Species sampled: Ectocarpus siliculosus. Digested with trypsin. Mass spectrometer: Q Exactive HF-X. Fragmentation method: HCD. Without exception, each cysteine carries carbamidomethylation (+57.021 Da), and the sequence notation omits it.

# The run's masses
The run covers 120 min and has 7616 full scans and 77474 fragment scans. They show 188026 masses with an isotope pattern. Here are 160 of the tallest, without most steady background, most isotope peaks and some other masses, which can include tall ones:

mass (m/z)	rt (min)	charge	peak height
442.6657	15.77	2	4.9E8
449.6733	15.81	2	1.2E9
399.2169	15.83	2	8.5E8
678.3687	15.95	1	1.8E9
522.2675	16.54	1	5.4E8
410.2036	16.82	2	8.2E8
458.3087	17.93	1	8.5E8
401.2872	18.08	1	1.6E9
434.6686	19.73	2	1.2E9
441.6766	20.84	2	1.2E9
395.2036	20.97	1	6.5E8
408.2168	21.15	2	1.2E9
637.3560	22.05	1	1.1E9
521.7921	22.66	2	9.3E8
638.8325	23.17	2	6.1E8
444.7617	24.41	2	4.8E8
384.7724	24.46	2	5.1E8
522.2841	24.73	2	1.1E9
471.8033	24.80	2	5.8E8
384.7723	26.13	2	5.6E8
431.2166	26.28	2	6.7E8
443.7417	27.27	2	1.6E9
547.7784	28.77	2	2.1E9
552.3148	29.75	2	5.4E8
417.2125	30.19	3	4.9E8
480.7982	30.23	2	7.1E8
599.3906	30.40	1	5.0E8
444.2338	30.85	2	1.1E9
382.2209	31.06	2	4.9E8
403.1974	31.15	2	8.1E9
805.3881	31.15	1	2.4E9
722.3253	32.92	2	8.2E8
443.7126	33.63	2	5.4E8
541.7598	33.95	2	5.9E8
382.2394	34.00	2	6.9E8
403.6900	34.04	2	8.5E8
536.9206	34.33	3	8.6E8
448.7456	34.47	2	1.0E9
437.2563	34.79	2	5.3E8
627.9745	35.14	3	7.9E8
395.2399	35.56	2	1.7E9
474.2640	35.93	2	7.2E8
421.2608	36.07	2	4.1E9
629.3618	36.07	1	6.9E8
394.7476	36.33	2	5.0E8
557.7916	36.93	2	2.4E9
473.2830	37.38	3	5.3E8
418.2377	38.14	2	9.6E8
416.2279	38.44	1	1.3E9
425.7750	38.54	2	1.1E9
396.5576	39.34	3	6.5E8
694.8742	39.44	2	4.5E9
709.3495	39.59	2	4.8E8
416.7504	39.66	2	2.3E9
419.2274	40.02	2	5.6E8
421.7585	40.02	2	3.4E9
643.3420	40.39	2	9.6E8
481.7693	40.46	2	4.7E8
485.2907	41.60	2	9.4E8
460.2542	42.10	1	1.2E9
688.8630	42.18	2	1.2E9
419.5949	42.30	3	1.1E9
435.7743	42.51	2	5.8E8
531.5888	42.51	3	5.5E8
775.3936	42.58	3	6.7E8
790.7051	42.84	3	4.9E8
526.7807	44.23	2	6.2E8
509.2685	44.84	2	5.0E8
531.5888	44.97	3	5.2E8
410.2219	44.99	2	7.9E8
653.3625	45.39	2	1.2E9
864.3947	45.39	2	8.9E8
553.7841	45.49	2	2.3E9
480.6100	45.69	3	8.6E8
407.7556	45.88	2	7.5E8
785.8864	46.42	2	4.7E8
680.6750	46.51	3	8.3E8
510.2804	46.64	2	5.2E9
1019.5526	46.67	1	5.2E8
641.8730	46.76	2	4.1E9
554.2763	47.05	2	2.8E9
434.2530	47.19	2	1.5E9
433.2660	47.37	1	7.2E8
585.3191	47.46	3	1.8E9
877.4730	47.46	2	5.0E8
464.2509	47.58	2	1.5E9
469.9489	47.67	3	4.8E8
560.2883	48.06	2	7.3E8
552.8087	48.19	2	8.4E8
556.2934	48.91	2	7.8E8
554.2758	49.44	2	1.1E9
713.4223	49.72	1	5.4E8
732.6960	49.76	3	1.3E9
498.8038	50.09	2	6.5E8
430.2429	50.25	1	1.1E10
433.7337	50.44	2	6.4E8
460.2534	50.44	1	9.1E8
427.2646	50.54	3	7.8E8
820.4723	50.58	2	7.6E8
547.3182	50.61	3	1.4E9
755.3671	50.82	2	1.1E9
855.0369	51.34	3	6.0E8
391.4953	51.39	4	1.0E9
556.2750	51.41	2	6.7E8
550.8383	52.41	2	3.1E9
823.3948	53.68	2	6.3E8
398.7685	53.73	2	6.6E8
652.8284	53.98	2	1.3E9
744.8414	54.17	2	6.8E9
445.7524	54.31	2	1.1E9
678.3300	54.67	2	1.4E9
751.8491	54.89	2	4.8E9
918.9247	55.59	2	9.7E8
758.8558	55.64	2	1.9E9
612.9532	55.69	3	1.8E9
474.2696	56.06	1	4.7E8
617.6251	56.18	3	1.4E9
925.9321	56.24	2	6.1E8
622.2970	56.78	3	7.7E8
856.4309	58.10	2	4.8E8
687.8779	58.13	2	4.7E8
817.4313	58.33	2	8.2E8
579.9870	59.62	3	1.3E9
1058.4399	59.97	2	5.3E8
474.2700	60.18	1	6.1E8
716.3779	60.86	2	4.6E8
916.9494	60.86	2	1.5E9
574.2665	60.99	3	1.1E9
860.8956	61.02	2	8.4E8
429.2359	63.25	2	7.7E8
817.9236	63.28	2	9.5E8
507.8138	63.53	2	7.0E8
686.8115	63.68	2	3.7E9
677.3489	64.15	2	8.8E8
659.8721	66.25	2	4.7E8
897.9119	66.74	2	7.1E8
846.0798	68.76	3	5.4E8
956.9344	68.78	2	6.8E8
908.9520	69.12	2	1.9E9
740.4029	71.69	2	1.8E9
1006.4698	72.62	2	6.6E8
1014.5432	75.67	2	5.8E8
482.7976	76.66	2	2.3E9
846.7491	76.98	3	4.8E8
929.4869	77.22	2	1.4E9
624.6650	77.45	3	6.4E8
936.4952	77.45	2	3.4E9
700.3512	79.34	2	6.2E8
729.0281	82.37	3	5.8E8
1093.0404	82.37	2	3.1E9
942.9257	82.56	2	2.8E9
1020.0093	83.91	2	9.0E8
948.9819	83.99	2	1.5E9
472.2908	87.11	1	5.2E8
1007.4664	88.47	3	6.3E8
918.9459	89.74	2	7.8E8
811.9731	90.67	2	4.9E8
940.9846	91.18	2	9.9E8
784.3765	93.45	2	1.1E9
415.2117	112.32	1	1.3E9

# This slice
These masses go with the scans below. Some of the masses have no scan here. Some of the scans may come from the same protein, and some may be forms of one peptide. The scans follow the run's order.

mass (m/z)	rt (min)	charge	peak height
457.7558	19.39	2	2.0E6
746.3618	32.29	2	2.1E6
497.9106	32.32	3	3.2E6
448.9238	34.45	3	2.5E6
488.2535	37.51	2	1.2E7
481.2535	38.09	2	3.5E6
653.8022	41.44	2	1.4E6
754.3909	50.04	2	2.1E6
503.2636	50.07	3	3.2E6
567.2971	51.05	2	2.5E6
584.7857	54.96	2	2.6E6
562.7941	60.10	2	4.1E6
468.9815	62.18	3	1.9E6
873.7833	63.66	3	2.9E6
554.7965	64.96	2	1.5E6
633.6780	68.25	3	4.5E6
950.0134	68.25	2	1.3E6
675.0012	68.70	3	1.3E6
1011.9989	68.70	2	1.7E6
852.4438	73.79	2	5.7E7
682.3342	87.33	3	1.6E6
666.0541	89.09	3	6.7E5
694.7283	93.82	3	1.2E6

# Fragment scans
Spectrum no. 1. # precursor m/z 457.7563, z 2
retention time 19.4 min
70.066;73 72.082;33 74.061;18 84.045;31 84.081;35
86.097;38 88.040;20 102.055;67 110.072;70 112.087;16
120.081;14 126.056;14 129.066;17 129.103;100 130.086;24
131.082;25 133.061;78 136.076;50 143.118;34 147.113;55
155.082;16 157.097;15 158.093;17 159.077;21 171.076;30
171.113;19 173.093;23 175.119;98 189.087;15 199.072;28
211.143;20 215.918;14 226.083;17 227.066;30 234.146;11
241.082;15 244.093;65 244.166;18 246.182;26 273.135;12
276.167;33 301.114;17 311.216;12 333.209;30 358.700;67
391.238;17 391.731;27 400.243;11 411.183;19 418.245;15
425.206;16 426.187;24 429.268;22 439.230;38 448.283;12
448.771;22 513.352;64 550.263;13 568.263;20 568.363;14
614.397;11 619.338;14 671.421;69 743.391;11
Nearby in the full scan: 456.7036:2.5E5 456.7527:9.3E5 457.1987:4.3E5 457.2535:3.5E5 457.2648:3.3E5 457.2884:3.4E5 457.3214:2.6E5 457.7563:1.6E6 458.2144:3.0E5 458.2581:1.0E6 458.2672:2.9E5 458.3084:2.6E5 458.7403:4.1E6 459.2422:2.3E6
Best candidate: DQGTPLRK
Probability correct: 99%
Alternative assignments: none
Annotation: 147.11 is y1 +K | 513.35 is y4 +PLR | 614.40 is y5 +T | 671.42 is y6 +G | 400.24 is y7++ +Q | 244.09 is b2 +DQ | 301.11 is b3 +G | 129.10 is y1-H2O | 130.09 is y1-NH3 | 391.24 is y7-H2O++ | 391.73 is y7-NH3++ | 226.08 is b2-H2O | 227.07 is b2-NH3 | 88.04 is a1 | 70.07 is P immonium | 74.06 is T immonium | 84.05 is Q-NH3 immonium | 84.08 is K-NH3 immonium | 86.10 is L/I immonium | 112.09 is R-NH3 immonium

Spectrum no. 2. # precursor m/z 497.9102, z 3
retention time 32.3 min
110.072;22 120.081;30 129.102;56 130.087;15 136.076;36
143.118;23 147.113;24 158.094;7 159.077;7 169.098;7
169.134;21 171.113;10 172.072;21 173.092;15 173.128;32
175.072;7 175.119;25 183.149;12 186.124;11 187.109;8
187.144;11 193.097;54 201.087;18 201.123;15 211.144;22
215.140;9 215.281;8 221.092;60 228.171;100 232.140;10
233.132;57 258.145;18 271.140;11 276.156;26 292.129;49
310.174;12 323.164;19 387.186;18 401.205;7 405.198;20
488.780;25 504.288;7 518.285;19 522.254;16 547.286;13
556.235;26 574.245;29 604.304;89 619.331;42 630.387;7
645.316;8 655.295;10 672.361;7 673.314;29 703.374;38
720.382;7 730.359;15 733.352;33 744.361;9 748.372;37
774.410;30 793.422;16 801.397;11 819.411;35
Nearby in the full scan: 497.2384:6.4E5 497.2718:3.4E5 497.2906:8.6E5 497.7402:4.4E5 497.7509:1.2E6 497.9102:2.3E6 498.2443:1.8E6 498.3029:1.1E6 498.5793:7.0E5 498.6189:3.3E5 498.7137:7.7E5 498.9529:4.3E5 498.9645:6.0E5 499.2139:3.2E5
Best candidate: GKEDGSVAETLEEK
Probability correct: 99%
Alternative assignments: none
Annotation: 147.11 is y1 +K | 276.16 is y2 +E | 405.20 is y3 +E | 518.29 is y4 +L | 619.33 is y5 +T | 748.37 is y6 +E | 819.41 is y7 +A | 186.12 is b2 +GK | 574.25 is b6 | 673.31 is b7 +V | 129.10 is y1-H2O | 130.09 is y1-NH3 | 258.15 is y2-H2O | 387.19 is y3-H2O | 730.36 is y6-H2O | 801.40 is y7-H2O | 401.21 is y7-H2O++ | 169.10 is b2-NH3 | 556.24 is b6-H2O | 645.32 is a7

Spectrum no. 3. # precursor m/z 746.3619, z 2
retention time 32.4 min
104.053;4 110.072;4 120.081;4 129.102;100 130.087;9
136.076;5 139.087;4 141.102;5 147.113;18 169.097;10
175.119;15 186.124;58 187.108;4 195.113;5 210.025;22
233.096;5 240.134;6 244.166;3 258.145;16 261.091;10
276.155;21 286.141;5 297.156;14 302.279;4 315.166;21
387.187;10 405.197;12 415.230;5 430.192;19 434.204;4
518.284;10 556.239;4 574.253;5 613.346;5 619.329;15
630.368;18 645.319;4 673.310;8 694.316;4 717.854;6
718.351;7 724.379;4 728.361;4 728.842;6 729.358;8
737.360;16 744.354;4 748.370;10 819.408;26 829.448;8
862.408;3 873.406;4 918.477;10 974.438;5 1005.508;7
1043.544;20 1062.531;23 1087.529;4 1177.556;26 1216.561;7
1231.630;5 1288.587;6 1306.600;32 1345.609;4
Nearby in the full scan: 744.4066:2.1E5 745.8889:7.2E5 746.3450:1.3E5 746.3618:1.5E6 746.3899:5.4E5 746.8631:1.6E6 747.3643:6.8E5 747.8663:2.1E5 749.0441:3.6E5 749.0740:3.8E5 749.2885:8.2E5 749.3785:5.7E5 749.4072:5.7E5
The same neutral mass as scan 2, in a different charge state and at about the same time. Recurring here: scan 2's b7, y1, y2, y3, y4, y5, y6 and y7.
Best candidate: GKEDGSVAETLEEK
Probability correct: 99%
Alternative assignments: none
Annotation: 147.11 is y1 +K | 276.16 is y2 +E | 405.20 is y3 +E | 518.28 is y4 +L | 619.33 is y5 +T | 748.37 is y6 +E | 819.41 is y7 +A | 918.48 is y8 +V | 1005.51 is y9 +S | 1062.53 is y10 +G | 1177.56 is y11 +D | 1306.60 is y12 +E | 717.85 is y13++ +K | 186.12 is b2 +GK | 315.17 is b3 +E | 430.19 is b4 +D | 673.31 is b7 +GSV | 744.35 is b8 +A | 974.44 is b10 +ET | 1087.53 is b11 +L | 1216.56 is b12 +E | 1345.61 is b13 +E | 129.10 is y1-H2O | 130.09 is y1-NH3 | 258.15 is y2-H2O | 387.19 is y3-H2O | 1288.59 is y12-H2O | 169.10 is b2-NH3 | 297.16 is b3-H2O | 556.24 is b6-H2O | 645.32 is a7 | 737.36 is precursor-H2O++ | 187.11 is int(SV) | 718.35 is y13++ 13C

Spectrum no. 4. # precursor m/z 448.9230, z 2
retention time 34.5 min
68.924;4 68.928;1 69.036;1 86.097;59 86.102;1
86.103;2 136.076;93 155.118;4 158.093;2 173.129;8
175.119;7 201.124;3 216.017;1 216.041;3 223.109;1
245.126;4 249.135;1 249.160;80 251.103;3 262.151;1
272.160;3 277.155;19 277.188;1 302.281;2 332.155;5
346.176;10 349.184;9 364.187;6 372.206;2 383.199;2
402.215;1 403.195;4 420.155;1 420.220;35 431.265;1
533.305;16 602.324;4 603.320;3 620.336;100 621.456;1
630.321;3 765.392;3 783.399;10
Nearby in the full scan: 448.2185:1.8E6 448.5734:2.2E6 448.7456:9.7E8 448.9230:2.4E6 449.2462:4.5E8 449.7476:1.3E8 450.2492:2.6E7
Best candidate: unidentified
Several fragments fit a peptide of similar m/z: LYSIASSR (2+), giving 175.12 is y1 | 262.15 is y2 | 277.16 is b2 | 349.18 is y3 | 364.19 is b3 | 420.22 is y4 | 533.31 is y5 | 620.34 is y6 | 783.40 is y7

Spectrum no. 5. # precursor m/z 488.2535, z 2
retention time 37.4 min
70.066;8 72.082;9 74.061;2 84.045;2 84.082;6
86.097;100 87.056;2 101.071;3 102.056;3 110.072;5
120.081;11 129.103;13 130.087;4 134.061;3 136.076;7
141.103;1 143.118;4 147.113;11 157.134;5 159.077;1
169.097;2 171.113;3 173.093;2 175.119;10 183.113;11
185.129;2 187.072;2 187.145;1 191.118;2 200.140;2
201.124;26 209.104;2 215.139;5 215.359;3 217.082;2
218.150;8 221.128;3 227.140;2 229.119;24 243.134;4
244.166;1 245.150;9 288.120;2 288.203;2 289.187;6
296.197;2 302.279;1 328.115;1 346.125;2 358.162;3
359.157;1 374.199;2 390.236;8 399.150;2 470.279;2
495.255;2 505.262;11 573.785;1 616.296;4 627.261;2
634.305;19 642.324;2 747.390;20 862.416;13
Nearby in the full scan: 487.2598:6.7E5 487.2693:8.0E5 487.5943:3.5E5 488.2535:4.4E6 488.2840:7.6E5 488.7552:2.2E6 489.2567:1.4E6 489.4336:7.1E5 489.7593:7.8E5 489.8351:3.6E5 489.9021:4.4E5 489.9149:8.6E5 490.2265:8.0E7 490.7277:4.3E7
Best candidate: LDIEDTAAK
Probability correct: 98%
Alternative assignments: none
Annotation: 147.11 is y1 +K | 218.15 is y2 +A | 289.19 is y3 +A | 390.24 is y4 +T | 505.26 is y5 +D | 634.31 is y6 +E | 747.39 is y7 +I | 374.20 is y7++ | 862.42 is y8 +D | 229.12 is b2 +LD | 129.10 is y1-H2O | 130.09 is y1-NH3 | 200.14 is y2-H2O | 616.30 is y6-H2O | 201.12 is a2 | 173.09 is int(TA) | 215.14 is int(IE-CO) | 217.08 is int(DT) | 243.13 is int(IE) | 288.12 is int(DTA) | 328.12 is int(EDT-H2O) | 346.13 is int(EDT) | 358.16 is int(DIE) | 359.16 is int(DTAA) | 74.06 is T immonium | 84.05 is E-H2O immonium | 84.08 is K-NH3 immonium | 86.10 is L/I immonium | 102.06 is E immonium

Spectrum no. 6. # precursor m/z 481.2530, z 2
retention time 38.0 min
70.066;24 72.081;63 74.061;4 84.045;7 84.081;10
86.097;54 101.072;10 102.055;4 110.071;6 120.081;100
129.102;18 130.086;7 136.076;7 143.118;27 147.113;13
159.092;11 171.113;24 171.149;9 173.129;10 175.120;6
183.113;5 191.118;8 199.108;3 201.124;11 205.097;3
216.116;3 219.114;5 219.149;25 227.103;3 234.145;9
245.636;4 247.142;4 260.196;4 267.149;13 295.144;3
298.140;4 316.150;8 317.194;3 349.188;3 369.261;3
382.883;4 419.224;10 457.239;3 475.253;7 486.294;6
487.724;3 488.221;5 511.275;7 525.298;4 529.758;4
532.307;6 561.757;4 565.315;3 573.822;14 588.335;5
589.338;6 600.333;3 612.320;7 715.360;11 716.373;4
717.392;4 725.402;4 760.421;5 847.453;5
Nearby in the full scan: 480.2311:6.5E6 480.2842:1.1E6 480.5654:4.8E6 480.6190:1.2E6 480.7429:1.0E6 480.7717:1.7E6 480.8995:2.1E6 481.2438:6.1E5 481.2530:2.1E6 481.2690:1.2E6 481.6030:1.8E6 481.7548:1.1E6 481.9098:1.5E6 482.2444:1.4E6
Best candidate: FVDNPELK
Probability correct: 99%
Alternative assignments: none
Annotation: 147.11 is y1 +K | 260.20 is y2 +L | 486.29 is y4 +PE | 600.33 is y5 +N | 715.36 is y6 +D | 247.14 is b2 +FV | 129.10 is y1-H2O | 130.09 is y1-NH3 | 219.15 is a2 | 199.11 is int(PE-CO) | 227.10 is int(PE) | 70.07 is P immonium | 72.08 is V immonium | 84.05 is E-H2O immonium | 84.08 is K-NH3 immonium | 86.10 is L/I immonium | 102.06 is E immonium | 120.08 is F immonium

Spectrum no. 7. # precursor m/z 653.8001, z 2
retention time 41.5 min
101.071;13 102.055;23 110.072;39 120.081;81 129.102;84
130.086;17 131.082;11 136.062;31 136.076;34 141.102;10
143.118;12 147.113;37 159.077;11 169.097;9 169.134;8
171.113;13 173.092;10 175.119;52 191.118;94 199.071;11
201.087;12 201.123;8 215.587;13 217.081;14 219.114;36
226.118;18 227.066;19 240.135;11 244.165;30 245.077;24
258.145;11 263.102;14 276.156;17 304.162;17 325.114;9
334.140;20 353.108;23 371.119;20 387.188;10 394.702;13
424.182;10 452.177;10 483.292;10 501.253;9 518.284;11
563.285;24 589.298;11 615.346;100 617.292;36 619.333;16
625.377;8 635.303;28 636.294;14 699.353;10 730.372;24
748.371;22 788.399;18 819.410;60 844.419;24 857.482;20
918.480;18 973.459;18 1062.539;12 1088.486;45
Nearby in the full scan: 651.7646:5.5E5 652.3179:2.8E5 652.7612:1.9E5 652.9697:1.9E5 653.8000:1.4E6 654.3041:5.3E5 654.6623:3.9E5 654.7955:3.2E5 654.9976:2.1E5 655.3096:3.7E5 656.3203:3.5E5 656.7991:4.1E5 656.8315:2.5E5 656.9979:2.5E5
Compared with scan 2, this peptide measures about 185.12 Da lighter. Recurring here: scan 2's y1, y2, y4, y5, y6 and y7.
Best candidate: EDGSVAETLEEK
Probability correct: 90%
Alternative assignments: none
Annotation: 147.11 is y1 +K | 276.16 is y2 +E | 518.28 is y4 +LE | 619.33 is y5 +T | 748.37 is y6 +E | 819.41 is y7 +A | 918.48 is y8 +V | 1062.54 is y10 +GS | 245.08 is b2 +ED | 129.10 is y1-H2O | 130.09 is y1-NH3 | 258.15 is y2-H2O | 387.19 is y3-H2O | 501.25 is y4-NH3 | 730.37 is y6-H2O | 227.07 is b2-H2O | 371.12 is b4-H2O | 102.06 is a1 | 217.08 is a2

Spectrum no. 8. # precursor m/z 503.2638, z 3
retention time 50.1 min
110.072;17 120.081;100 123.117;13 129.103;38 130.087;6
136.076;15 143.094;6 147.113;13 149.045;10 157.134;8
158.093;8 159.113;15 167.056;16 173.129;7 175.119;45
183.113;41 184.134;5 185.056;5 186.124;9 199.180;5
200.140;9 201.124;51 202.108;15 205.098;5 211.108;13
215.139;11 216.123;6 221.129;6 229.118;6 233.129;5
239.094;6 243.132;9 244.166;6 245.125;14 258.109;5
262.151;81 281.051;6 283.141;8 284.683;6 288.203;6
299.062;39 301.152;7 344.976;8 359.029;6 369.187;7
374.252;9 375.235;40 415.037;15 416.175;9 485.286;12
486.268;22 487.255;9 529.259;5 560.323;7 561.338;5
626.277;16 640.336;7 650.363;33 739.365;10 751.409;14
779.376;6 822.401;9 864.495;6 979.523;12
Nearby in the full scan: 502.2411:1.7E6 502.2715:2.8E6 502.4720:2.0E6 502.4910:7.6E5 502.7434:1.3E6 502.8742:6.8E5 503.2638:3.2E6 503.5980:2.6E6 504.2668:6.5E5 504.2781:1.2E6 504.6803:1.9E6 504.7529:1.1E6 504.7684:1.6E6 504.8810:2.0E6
Best candidate: EVDGKDLTFQSIR
Probability correct: 99%
Alternative assignments: none
Annotation: 175.12 is y1 +R | 288.20 is y2 +I | 375.24 is y3 +S | 650.36 is y5 +FQ | 751.41 is y6 +T | 864.50 is y7 +L | 979.52 is y8 +D | 640.34 is y11++ +DGK | 229.12 is b2 +EV | 529.26 is b5 +DGK | 158.09 is y1-NH3 | 485.29 is y4-H2O | 486.27 is y4-NH3 | 211.11 is b2-H2O | 626.28 is b6-H2O | 739.37 is b7-H2O | 201.12 is a2 | 186.12 is int(GK) | 215.14 is int(LT) | 301.15 is int(DGK) | 416.18 is int(DGKD) | 120.08 is F immonium

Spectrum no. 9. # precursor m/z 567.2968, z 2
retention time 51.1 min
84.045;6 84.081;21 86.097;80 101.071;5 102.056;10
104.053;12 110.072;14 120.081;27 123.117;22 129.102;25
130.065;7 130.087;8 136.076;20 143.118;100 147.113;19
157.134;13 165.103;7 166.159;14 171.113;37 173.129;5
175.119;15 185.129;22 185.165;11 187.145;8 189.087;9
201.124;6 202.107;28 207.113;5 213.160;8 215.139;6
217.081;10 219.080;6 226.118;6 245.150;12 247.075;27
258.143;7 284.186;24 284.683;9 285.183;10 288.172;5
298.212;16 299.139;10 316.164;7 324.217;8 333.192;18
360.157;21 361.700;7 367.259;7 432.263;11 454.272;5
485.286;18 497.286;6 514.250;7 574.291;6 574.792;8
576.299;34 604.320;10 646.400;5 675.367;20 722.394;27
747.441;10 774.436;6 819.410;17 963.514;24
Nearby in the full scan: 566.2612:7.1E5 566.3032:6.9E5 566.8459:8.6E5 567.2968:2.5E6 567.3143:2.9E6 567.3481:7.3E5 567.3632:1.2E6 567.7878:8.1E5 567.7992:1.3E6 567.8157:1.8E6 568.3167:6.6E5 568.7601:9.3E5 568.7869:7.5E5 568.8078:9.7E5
Best candidate: MDLVVPTSSGK
Probability correct: 99%
Alternative assignments: none
Annotation: 147.11 is y1 +K | 576.30 is y6 | 675.37 is y7 +V | 774.44 is y8 +V | 247.08 is b2 +MD | 360.16 is b3 +L | 129.10 is y1-H2O | 130.09 is y1-NH3 | 219.08 is a2 | 84.08 is K-NH3 immonium | 86.10 is L/I immonium | 104.05 is M immonium

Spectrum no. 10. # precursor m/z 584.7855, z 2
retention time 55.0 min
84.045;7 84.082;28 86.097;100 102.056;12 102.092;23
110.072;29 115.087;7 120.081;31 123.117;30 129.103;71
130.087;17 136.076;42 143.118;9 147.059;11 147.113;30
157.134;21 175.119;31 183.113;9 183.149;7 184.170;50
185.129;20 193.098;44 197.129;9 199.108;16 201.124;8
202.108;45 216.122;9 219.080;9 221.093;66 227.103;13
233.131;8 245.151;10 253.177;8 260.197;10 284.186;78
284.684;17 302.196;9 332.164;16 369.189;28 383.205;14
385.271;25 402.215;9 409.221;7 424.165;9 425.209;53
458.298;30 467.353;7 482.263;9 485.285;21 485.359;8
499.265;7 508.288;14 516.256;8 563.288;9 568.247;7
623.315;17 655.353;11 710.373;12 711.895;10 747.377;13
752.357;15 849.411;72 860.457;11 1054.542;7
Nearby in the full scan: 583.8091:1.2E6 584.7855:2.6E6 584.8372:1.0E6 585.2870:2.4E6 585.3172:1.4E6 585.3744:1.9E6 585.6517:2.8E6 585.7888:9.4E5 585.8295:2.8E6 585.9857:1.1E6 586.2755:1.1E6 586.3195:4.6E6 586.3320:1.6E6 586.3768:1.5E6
Best candidate: GYVPEDVSFR
Probability correct: 99%
Alternative assignments: none
Annotation: 175.12 is y1 +R | 409.22 is y3 +SF | 508.29 is y4 +V | 623.32 is y5 +D | 752.36 is y6 +E | 849.41 is y7 +P | 425.21 is y7++ | 221.09 is b2 +GY | 193.10 is a2 | 84.05 is E-H2O immonium | 102.06 is E immonium | 120.08 is F immonium | 136.08 is Y immonium
Apparently also in the isolation window: IAM(+15.99)LAIAGHLTQQNTR (3+), giving 185.13 is b2 | 332.16 is b3 | 747.38 is y6 | 860.46 is y7 | 1054.54 is y9

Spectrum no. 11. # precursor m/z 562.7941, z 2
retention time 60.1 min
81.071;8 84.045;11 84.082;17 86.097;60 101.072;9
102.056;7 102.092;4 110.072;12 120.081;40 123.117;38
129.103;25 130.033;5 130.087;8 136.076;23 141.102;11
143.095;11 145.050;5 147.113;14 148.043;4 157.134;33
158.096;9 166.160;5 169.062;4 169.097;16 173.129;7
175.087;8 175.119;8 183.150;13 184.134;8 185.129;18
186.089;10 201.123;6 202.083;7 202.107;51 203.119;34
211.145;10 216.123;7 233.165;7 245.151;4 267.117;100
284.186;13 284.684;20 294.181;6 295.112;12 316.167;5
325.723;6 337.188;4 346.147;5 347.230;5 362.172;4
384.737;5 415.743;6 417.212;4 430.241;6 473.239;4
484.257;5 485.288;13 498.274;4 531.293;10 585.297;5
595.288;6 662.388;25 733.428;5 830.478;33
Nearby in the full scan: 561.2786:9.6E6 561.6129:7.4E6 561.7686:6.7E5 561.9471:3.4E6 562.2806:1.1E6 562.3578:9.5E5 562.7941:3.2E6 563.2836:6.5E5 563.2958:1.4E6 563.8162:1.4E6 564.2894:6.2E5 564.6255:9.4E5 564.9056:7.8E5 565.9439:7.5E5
Best candidate: M(+15.99)FPAPAFTVK
Probability correct: 99%
Alternative assignments: none
Annotation: 147.11 is y1 +K | 347.23 is y3 +TV | 662.39 is y6 +PAF | 733.43 is y7 +A | 830.48 is y8 +P | 415.74 is y8++ | 295.11 is b2 +M(+15.99)F | 129.10 is y1-H2O | 130.09 is y1-NH3 | 267.12 is a2 | 316.17 is int(FPA) | 337.19 is int(PAPA) | 417.21 is int(PAFT) | 484.26 is int(PAPAF) | 84.08 is K-NH3 immonium | 120.08 is F immonium

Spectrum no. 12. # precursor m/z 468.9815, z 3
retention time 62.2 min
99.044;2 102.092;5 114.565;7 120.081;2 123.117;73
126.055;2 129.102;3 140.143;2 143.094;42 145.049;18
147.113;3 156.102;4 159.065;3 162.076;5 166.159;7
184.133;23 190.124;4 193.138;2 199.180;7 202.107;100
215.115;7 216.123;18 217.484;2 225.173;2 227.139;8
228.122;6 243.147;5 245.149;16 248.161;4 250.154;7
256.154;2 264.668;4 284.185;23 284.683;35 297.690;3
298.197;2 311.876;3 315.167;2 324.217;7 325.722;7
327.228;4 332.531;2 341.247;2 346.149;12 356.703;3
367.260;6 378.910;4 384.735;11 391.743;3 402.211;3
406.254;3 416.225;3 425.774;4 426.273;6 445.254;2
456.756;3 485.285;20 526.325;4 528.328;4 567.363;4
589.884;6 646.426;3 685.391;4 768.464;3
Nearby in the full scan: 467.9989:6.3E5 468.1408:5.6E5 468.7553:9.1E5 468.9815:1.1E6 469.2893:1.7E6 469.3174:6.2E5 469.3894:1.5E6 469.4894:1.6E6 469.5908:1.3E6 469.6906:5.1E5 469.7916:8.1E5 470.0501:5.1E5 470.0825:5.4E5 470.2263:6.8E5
Best candidate: LLLRPVVGPLVTK
Probability correct: 90%
Alternative assignments: none
Annotation: 147.11 is y1 +K | 248.16 is y2 +T | 589.88 is y11++ | 646.43 is y12++ +L | 129.10 is y1-H2O | 199.18 is a2

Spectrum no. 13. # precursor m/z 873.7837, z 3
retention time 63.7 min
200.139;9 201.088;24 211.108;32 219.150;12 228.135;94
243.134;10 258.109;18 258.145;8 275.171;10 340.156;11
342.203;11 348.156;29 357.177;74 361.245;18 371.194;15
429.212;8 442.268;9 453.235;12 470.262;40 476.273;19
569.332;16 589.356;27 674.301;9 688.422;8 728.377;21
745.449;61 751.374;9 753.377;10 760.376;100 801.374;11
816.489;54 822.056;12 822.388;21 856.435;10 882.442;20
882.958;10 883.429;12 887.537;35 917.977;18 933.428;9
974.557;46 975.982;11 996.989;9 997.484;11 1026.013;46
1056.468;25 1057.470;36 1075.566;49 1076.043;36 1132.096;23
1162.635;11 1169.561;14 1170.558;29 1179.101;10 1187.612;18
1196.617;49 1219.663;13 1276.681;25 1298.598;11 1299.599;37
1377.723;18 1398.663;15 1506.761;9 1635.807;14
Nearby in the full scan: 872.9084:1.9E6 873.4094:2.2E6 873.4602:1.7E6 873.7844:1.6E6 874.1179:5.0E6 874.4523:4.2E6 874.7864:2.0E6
Best candidate: VQELVTDAKEETGGSTSAAGVLDTLK
Probability correct: 99%
Alternative assignments: none
Annotation: 361.25 is y3 +TLK | 476.27 is y4 +D | 589.36 is y5 +L | 688.42 is y6 +V | 745.45 is y7 +G | 816.49 is y8 +A | 974.56 is y10 +SA | 1162.64 is y12 +ST | 1219.66 is y13 +G | 1276.68 is y14 +G | 1377.72 is y15 +T | 1506.76 is y16 +E | 1635.81 is y17 +E | 917.98 is y19++ +AK | 1026.01 is y21++ +TD | 1132.10 is y23++ +LV | 1196.62 is y24++ +E | 228.14 is b2 +VQ | 357.18 is b3 +E | 470.26 is b4 +L | 569.33 is b5 +V | 856.44 is b8 +TDA | 1187.61 is y24-H2O++ | 211.11 is b2-NH3 | 340.16 is b3-NH3 | 453.24 is b4-NH3 | 200.14 is a2 | 442.27 is a4 | 243.13 is int(EL) | 258.11 is int(QE) | 258.15 is int(KE) | 342.20 is int(ELV) | 371.19 is int(QEL)

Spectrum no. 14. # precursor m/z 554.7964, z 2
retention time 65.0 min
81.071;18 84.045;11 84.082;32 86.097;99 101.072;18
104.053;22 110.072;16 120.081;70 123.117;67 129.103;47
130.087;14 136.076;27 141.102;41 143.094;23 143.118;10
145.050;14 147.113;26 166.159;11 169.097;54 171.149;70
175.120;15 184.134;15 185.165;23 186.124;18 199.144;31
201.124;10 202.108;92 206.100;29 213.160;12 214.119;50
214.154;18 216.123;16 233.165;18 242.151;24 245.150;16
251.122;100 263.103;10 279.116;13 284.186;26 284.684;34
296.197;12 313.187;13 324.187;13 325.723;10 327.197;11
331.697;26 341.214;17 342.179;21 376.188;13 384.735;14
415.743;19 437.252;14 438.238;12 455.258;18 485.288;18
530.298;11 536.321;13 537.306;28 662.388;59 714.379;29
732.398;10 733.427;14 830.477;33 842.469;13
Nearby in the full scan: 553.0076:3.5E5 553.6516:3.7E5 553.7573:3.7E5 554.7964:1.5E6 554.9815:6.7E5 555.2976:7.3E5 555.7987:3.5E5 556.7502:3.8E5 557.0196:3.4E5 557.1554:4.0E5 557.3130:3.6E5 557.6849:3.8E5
Against scan 11, the neutral mass is about 16.00 Da lighter. Recurring here: that scan's y1, y6, y7, y8 and y8++. Moved by the same mass: that scan's b2 to 279.12.
Best candidate: MFPAPAFTVK
Probability correct: 90%
Alternative assignments: none
Annotation: 147.11 is y1 +K | 662.39 is y6 | 331.70 is y6++ | 733.43 is y7 +A | 830.48 is y8 +P | 415.74 is y8++ | 279.12 is b2 +MF | 129.10 is y1-H2O | 130.09 is y1-NH3 | 251.12 is a2 | 84.08 is K-NH3 immonium | 104.05 is M immonium | 120.08 is F immonium

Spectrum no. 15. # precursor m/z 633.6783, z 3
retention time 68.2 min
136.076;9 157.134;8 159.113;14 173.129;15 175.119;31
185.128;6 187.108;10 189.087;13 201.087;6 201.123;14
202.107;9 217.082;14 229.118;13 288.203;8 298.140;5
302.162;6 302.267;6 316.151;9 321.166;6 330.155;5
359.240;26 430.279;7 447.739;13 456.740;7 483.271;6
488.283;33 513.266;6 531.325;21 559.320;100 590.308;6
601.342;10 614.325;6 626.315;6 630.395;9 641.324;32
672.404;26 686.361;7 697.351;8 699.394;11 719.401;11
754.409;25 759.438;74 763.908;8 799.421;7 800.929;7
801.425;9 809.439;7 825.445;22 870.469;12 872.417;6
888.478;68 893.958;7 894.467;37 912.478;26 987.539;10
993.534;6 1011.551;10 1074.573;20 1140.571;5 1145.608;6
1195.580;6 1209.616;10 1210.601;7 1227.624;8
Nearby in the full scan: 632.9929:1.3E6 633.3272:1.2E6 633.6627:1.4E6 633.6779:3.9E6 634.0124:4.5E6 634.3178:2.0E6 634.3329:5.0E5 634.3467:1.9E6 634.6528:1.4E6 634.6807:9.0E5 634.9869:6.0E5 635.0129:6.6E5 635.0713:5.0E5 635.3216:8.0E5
Best candidate: KPSAEQLASVESIAEAIR
Probability correct: 99%
Alternative assignments: none
Annotation: 175.12 is y1 +R | 288.20 is y2 +I | 359.24 is y3 +A | 488.28 is y4 +E | 559.32 is y5 +A | 672.40 is y6 +I | 759.44 is y7 +S | 888.48 is y8 +E | 987.54 is y9 +V | 1074.57 is y10 +S | 1145.61 is y11 +A | 513.27 is b5 | 641.32 is b6 +Q | 321.17 is b6++ | 754.41 is b7 +L | 825.45 is b8 +A | 912.48 is b9 +S | 456.74 is b9++ | 1011.55 is b10 +V | 1227.62 is b12 +ES | 870.47 is y8-H2O | 894.47 is b9-H2O | 447.74 is b9-H2O++ | 993.53 is b10-H2O | 1209.62 is b12-H2O | 1210.60 is b12-NH3 | 157.13 is int(LA-CO) | 159.11 is int(SV-CO) | 173.13 is int(SI-CO) | 185.13 is int(LA) | 187.11 is int(SV) | 189.09 is int(ES-CO) | 201.09 is int(AE) | 201.12 is int(SI) | 217.08 is int(ES) | 229.12 is int(VE) | 298.14 is int(SVE-H2O) | 316.15 is int(SVE) | 626.32 is int(PSAEQL)

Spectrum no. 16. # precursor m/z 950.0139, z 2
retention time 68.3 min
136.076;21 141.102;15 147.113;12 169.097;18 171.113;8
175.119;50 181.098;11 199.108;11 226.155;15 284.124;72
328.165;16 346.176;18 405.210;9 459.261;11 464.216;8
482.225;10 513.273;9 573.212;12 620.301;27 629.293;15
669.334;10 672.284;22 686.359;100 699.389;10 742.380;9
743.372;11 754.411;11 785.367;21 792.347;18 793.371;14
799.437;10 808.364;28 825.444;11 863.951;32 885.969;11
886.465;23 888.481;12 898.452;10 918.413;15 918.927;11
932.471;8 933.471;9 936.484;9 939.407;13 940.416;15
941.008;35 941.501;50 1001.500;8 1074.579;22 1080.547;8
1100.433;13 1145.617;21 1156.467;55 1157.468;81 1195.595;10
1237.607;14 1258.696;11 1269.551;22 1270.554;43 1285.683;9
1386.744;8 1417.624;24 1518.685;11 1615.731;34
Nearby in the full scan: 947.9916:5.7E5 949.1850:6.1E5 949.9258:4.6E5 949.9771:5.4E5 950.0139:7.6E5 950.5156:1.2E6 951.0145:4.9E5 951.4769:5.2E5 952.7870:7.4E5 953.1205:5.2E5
Same neutral mass as scan 15, in a different charge state and at about the same time. Shared peaks include scan 15's b5, b7, b8, y1, y8, y10 and y11.
Best candidate: KPSAEQLASVESIAEAIR
Probability correct: 90%
Alternative assignments: none
Annotation: 175.12 is y1 +R | 888.48 is y8 | 1074.58 is y10 +SV | 1145.62 is y11 +A | 1258.70 is y12 +L | 1386.74 is y13 +Q | 885.97 is y17++ | 226.16 is b2 +KP | 513.27 is b5 +SAE | 754.41 is b7 +QL | 825.44 is b8 +A | 941.01 is precursor-H2O++ | 941.50 is precursor-NH3++

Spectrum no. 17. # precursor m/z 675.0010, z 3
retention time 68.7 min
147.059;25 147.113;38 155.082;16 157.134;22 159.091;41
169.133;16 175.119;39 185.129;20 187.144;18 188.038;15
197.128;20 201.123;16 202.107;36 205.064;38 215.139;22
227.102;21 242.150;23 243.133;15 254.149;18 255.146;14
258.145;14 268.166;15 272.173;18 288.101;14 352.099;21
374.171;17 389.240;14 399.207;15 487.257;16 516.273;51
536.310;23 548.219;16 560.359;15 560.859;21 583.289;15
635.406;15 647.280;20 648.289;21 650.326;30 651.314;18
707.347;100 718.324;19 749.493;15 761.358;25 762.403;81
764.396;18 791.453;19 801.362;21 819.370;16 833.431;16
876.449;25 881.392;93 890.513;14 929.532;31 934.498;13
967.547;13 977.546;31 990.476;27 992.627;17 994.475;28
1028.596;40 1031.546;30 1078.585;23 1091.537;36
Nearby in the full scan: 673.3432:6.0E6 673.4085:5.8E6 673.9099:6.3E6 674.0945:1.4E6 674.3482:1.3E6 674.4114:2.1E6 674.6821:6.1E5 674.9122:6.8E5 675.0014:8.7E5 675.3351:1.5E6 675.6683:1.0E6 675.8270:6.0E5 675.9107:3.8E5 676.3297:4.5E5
Best candidate: GM(+15.99)M(+15.99)PVVATLTNNPEFLEK
Probability correct: 99%
Alternative assignments: none
Annotation: 147.11 is y1 +K | 389.24 is y3 +LE | 536.31 is y4 +F | 762.40 is y6 +PE | 876.45 is y7 +N | 990.48 is y8 +N | 1091.54 is y9 +T | 205.06 is b2 +GM(+15.99) | 352.10 is b3 +M(+15.99) | 548.22 is b5 +PV | 718.32 is b7 +VA | 819.37 is b8 +T | 258.15 is y2-H2O | 288.10 is b3-CH4SO | 583.29 is b6-CH4SO | 801.36 is b8-H2O | 374.17 is int(PEF) | 487.26 is int(PEFL)

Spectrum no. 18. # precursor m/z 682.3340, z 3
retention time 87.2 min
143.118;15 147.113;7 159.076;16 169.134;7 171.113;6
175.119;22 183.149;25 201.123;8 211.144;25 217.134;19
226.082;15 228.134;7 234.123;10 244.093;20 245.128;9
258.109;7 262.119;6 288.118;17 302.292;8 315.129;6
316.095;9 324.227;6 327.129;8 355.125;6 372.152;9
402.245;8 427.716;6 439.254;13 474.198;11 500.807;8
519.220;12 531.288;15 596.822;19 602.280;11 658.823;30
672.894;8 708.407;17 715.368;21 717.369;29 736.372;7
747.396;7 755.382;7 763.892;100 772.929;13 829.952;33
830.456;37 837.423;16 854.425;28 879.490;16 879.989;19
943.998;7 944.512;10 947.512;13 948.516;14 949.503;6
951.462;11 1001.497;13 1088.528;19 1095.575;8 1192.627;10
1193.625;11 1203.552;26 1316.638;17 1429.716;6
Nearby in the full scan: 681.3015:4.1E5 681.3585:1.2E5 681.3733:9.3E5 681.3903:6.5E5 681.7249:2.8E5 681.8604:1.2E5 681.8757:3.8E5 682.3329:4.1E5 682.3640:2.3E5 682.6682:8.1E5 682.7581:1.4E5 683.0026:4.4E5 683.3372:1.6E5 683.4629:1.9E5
Best candidate: GAENFPLLDSFHWEINR
Probability correct: 99%
Alternative assignments: none
Annotation: 175.12 is y1 +R | 402.25 is y3 +IN | 531.29 is y4 +E | 717.37 is y5 +W | 854.43 is y6 +H | 427.72 is y6++ | 1001.50 is y7 +F | 1088.53 is y8 +S | 1203.55 is y9 +D | 602.28 is y9++ | 1316.64 is y10 +L | 658.82 is y10++ | 1429.72 is y11 +L | 715.37 is y11++ | 763.89 is y12++ +P | 837.42 is y13++ +F | 258.11 is b3 +GAE | 372.15 is b4 +N | 519.22 is b5 +F | 755.38 is y12-NH3++ | 355.13 is b4-NH3 | 183.15 is int(PL-CO) | 211.14 is int(PL) | 217.13 is int(FP-CO) | 226.08 is int(EN-H2O) | 228.13 is int(IN) | 234.12 is int(NF-CO) | 244.09 is int(EN) | 245.13 is int(FP) | 262.12 is int(NF) | 315.13 is int(AEN) | 324.23 is int(PLL) | 439.25 is int(PLLD)

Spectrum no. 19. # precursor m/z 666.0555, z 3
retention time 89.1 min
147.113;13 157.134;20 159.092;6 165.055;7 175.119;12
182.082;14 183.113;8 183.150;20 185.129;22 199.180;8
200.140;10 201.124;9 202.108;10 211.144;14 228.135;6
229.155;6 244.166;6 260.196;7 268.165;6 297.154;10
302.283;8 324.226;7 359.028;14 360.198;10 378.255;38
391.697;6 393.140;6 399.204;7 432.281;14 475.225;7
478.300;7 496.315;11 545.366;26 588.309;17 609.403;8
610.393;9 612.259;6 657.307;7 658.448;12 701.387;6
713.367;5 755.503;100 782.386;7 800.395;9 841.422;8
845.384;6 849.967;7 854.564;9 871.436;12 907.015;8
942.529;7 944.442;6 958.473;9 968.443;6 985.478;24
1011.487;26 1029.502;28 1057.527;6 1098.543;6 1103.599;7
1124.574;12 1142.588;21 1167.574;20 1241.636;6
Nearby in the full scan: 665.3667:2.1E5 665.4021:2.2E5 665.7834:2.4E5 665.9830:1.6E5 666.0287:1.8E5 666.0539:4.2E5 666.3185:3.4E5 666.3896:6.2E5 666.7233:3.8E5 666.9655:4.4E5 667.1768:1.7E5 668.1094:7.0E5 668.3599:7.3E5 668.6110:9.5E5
Best candidate: LAIFSGHDSTLVPILTALK
Probability correct: 99%
Alternative assignments: none
Annotation: 147.11 is y1 +K | 260.20 is y2 +L | 432.28 is y4 +TA | 545.37 is y5 +L | 658.45 is y6 +I | 755.50 is y7 +P | 378.26 is y7++ | 854.56 is y8 +V | 849.97 is y16++ | 185.13 is b2 +LA | 841.42 is b8 | 1029.50 is b10 +ST | 1142.59 is b11 +L | 1011.49 is b10-H2O | 1124.57 is b11-H2O | 157.13 is a2 | 183.15 is int(PI-CO) | 211.14 is int(PI) | 324.23 is int(PIL) | 496.32 is int(PILTA)

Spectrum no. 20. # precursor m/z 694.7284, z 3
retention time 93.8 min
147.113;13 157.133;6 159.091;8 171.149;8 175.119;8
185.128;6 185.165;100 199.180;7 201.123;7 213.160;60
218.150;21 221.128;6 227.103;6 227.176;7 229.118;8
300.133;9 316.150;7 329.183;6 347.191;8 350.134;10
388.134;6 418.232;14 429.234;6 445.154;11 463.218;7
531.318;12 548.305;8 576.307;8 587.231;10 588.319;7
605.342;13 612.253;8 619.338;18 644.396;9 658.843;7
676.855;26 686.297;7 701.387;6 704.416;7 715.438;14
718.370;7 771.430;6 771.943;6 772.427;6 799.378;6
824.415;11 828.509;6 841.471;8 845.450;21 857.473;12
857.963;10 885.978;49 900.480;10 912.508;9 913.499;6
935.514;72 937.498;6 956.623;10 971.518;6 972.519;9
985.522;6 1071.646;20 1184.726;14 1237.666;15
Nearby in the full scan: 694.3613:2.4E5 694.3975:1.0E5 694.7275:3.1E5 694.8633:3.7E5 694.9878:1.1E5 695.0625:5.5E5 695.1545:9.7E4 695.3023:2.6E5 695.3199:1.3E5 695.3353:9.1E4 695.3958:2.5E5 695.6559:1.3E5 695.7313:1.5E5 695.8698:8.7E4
Best candidate: IVVGGDEDLIDKLALLAEAK
Probability correct: 99%
Alternative assignments: none
Annotation: 147.11 is y1 +K | 218.15 is y2 +A | 347.19 is y3 +E | 418.23 is y4 +A | 531.32 is y5 +L | 644.40 is y6 +L | 715.44 is y7 +A | 828.51 is y8 +L | 956.62 is y9 +K | 1071.65 is y10 +D | 1184.73 is y11 +I | 771.43 is y14++ +EDL | 857.47 is y16++ +GD | 885.98 is y17++ +G | 935.51 is y18++ +V | 213.16 is b2 +IV | 201.12 is y2-NH3 | 329.18 is y3-H2O | 185.17 is a2 | 157.13 is int(LA-CO) | 185.13 is int(LA) | 199.18 is int(LI-CO) | 227.18 is int(LI) | 229.12 is int(DL)

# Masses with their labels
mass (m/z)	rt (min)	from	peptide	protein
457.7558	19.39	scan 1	DQGTPLRK	Uncharacterized protein (D7FHX9)
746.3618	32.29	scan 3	GKEDGSVAETLEEK	Uncharacterized protein (D7FHX9)
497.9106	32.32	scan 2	GKEDGSVAETLEEK	Uncharacterized protein (D7FHX9)
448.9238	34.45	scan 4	unknown	-
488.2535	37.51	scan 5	LDIEDTAAK	Uncharacterized protein (D7FHX9)
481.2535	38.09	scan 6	FVDNPELK	HPB
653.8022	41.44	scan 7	EDGSVAETLEEK	Uncharacterized protein (D7FHX9)
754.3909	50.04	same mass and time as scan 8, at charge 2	EVDGKDLTFQSIR	HPB
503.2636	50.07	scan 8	EVDGKDLTFQSIR	HPB
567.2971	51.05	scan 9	MDLVVPTSSGK	HPB
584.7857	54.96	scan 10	GYVPEDVSFR	Alpha/beta hydrolase domain-containing protein (D8LT79)
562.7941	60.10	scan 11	M(+15.99)FPAPAFTVK	HPB
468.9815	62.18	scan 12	LLLRPVVGPLVTK	Alpha/beta hydrolase domain-containing protein (D8LT79)
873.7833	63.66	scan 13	VQELVTDAKEETGGSTSAAGVLDTLK	Uncharacterized protein (D7FHX9)
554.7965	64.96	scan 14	MFPAPAFTVK	HPB
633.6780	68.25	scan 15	KPSAEQLASVESIAEAIR	HPB
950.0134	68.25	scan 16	KPSAEQLASVESIAEAIR	HPB
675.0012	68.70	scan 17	GM(+15.99)M(+15.99)PVVATLTNNPEFLEK	HPB
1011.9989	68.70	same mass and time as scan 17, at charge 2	GM(+15.99)M(+15.99)PVVATLTNNPEFLEK	HPB
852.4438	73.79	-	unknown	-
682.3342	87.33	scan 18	GAENFPLLDSFHWEINR	HPB
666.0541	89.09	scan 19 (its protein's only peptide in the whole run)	LAIFSGHDSTLVPILTALK	Acid phosphatase (D7FXB6) (rests on one peptide)
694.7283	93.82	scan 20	IVVGGDEDLIDKLALLAEAK	Alpha/beta hydrolase domain-containing protein (D8LT79)

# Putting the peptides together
- Scans 1, 2, 3, 5, 7 and 13: 5 peptides of Uncharacterized protein (Esi_0115_0031, D7FHX9). These scans cover residues 5-44, 66-73 and 80-88 of its 163 residues.
- Scans 6, 8, 9, 11, 14, 15, 16, 17 and 18: 7 peptides of Hydroperoxide bicyclase CYP5164A3, mitochondrial (HPB, D8LQS7). These scans cover residues 257-274, 315-332, 336-375, 379-389 and 425-432 of its 510 residues.
- Scans 10, 12 and 20: 3 peptides of Alpha/beta hydrolase domain-containing protein (Esi_0081_0031, D8LT79). These scans cover residues 210-222, 302-311 and 336-355 of its 383 residues.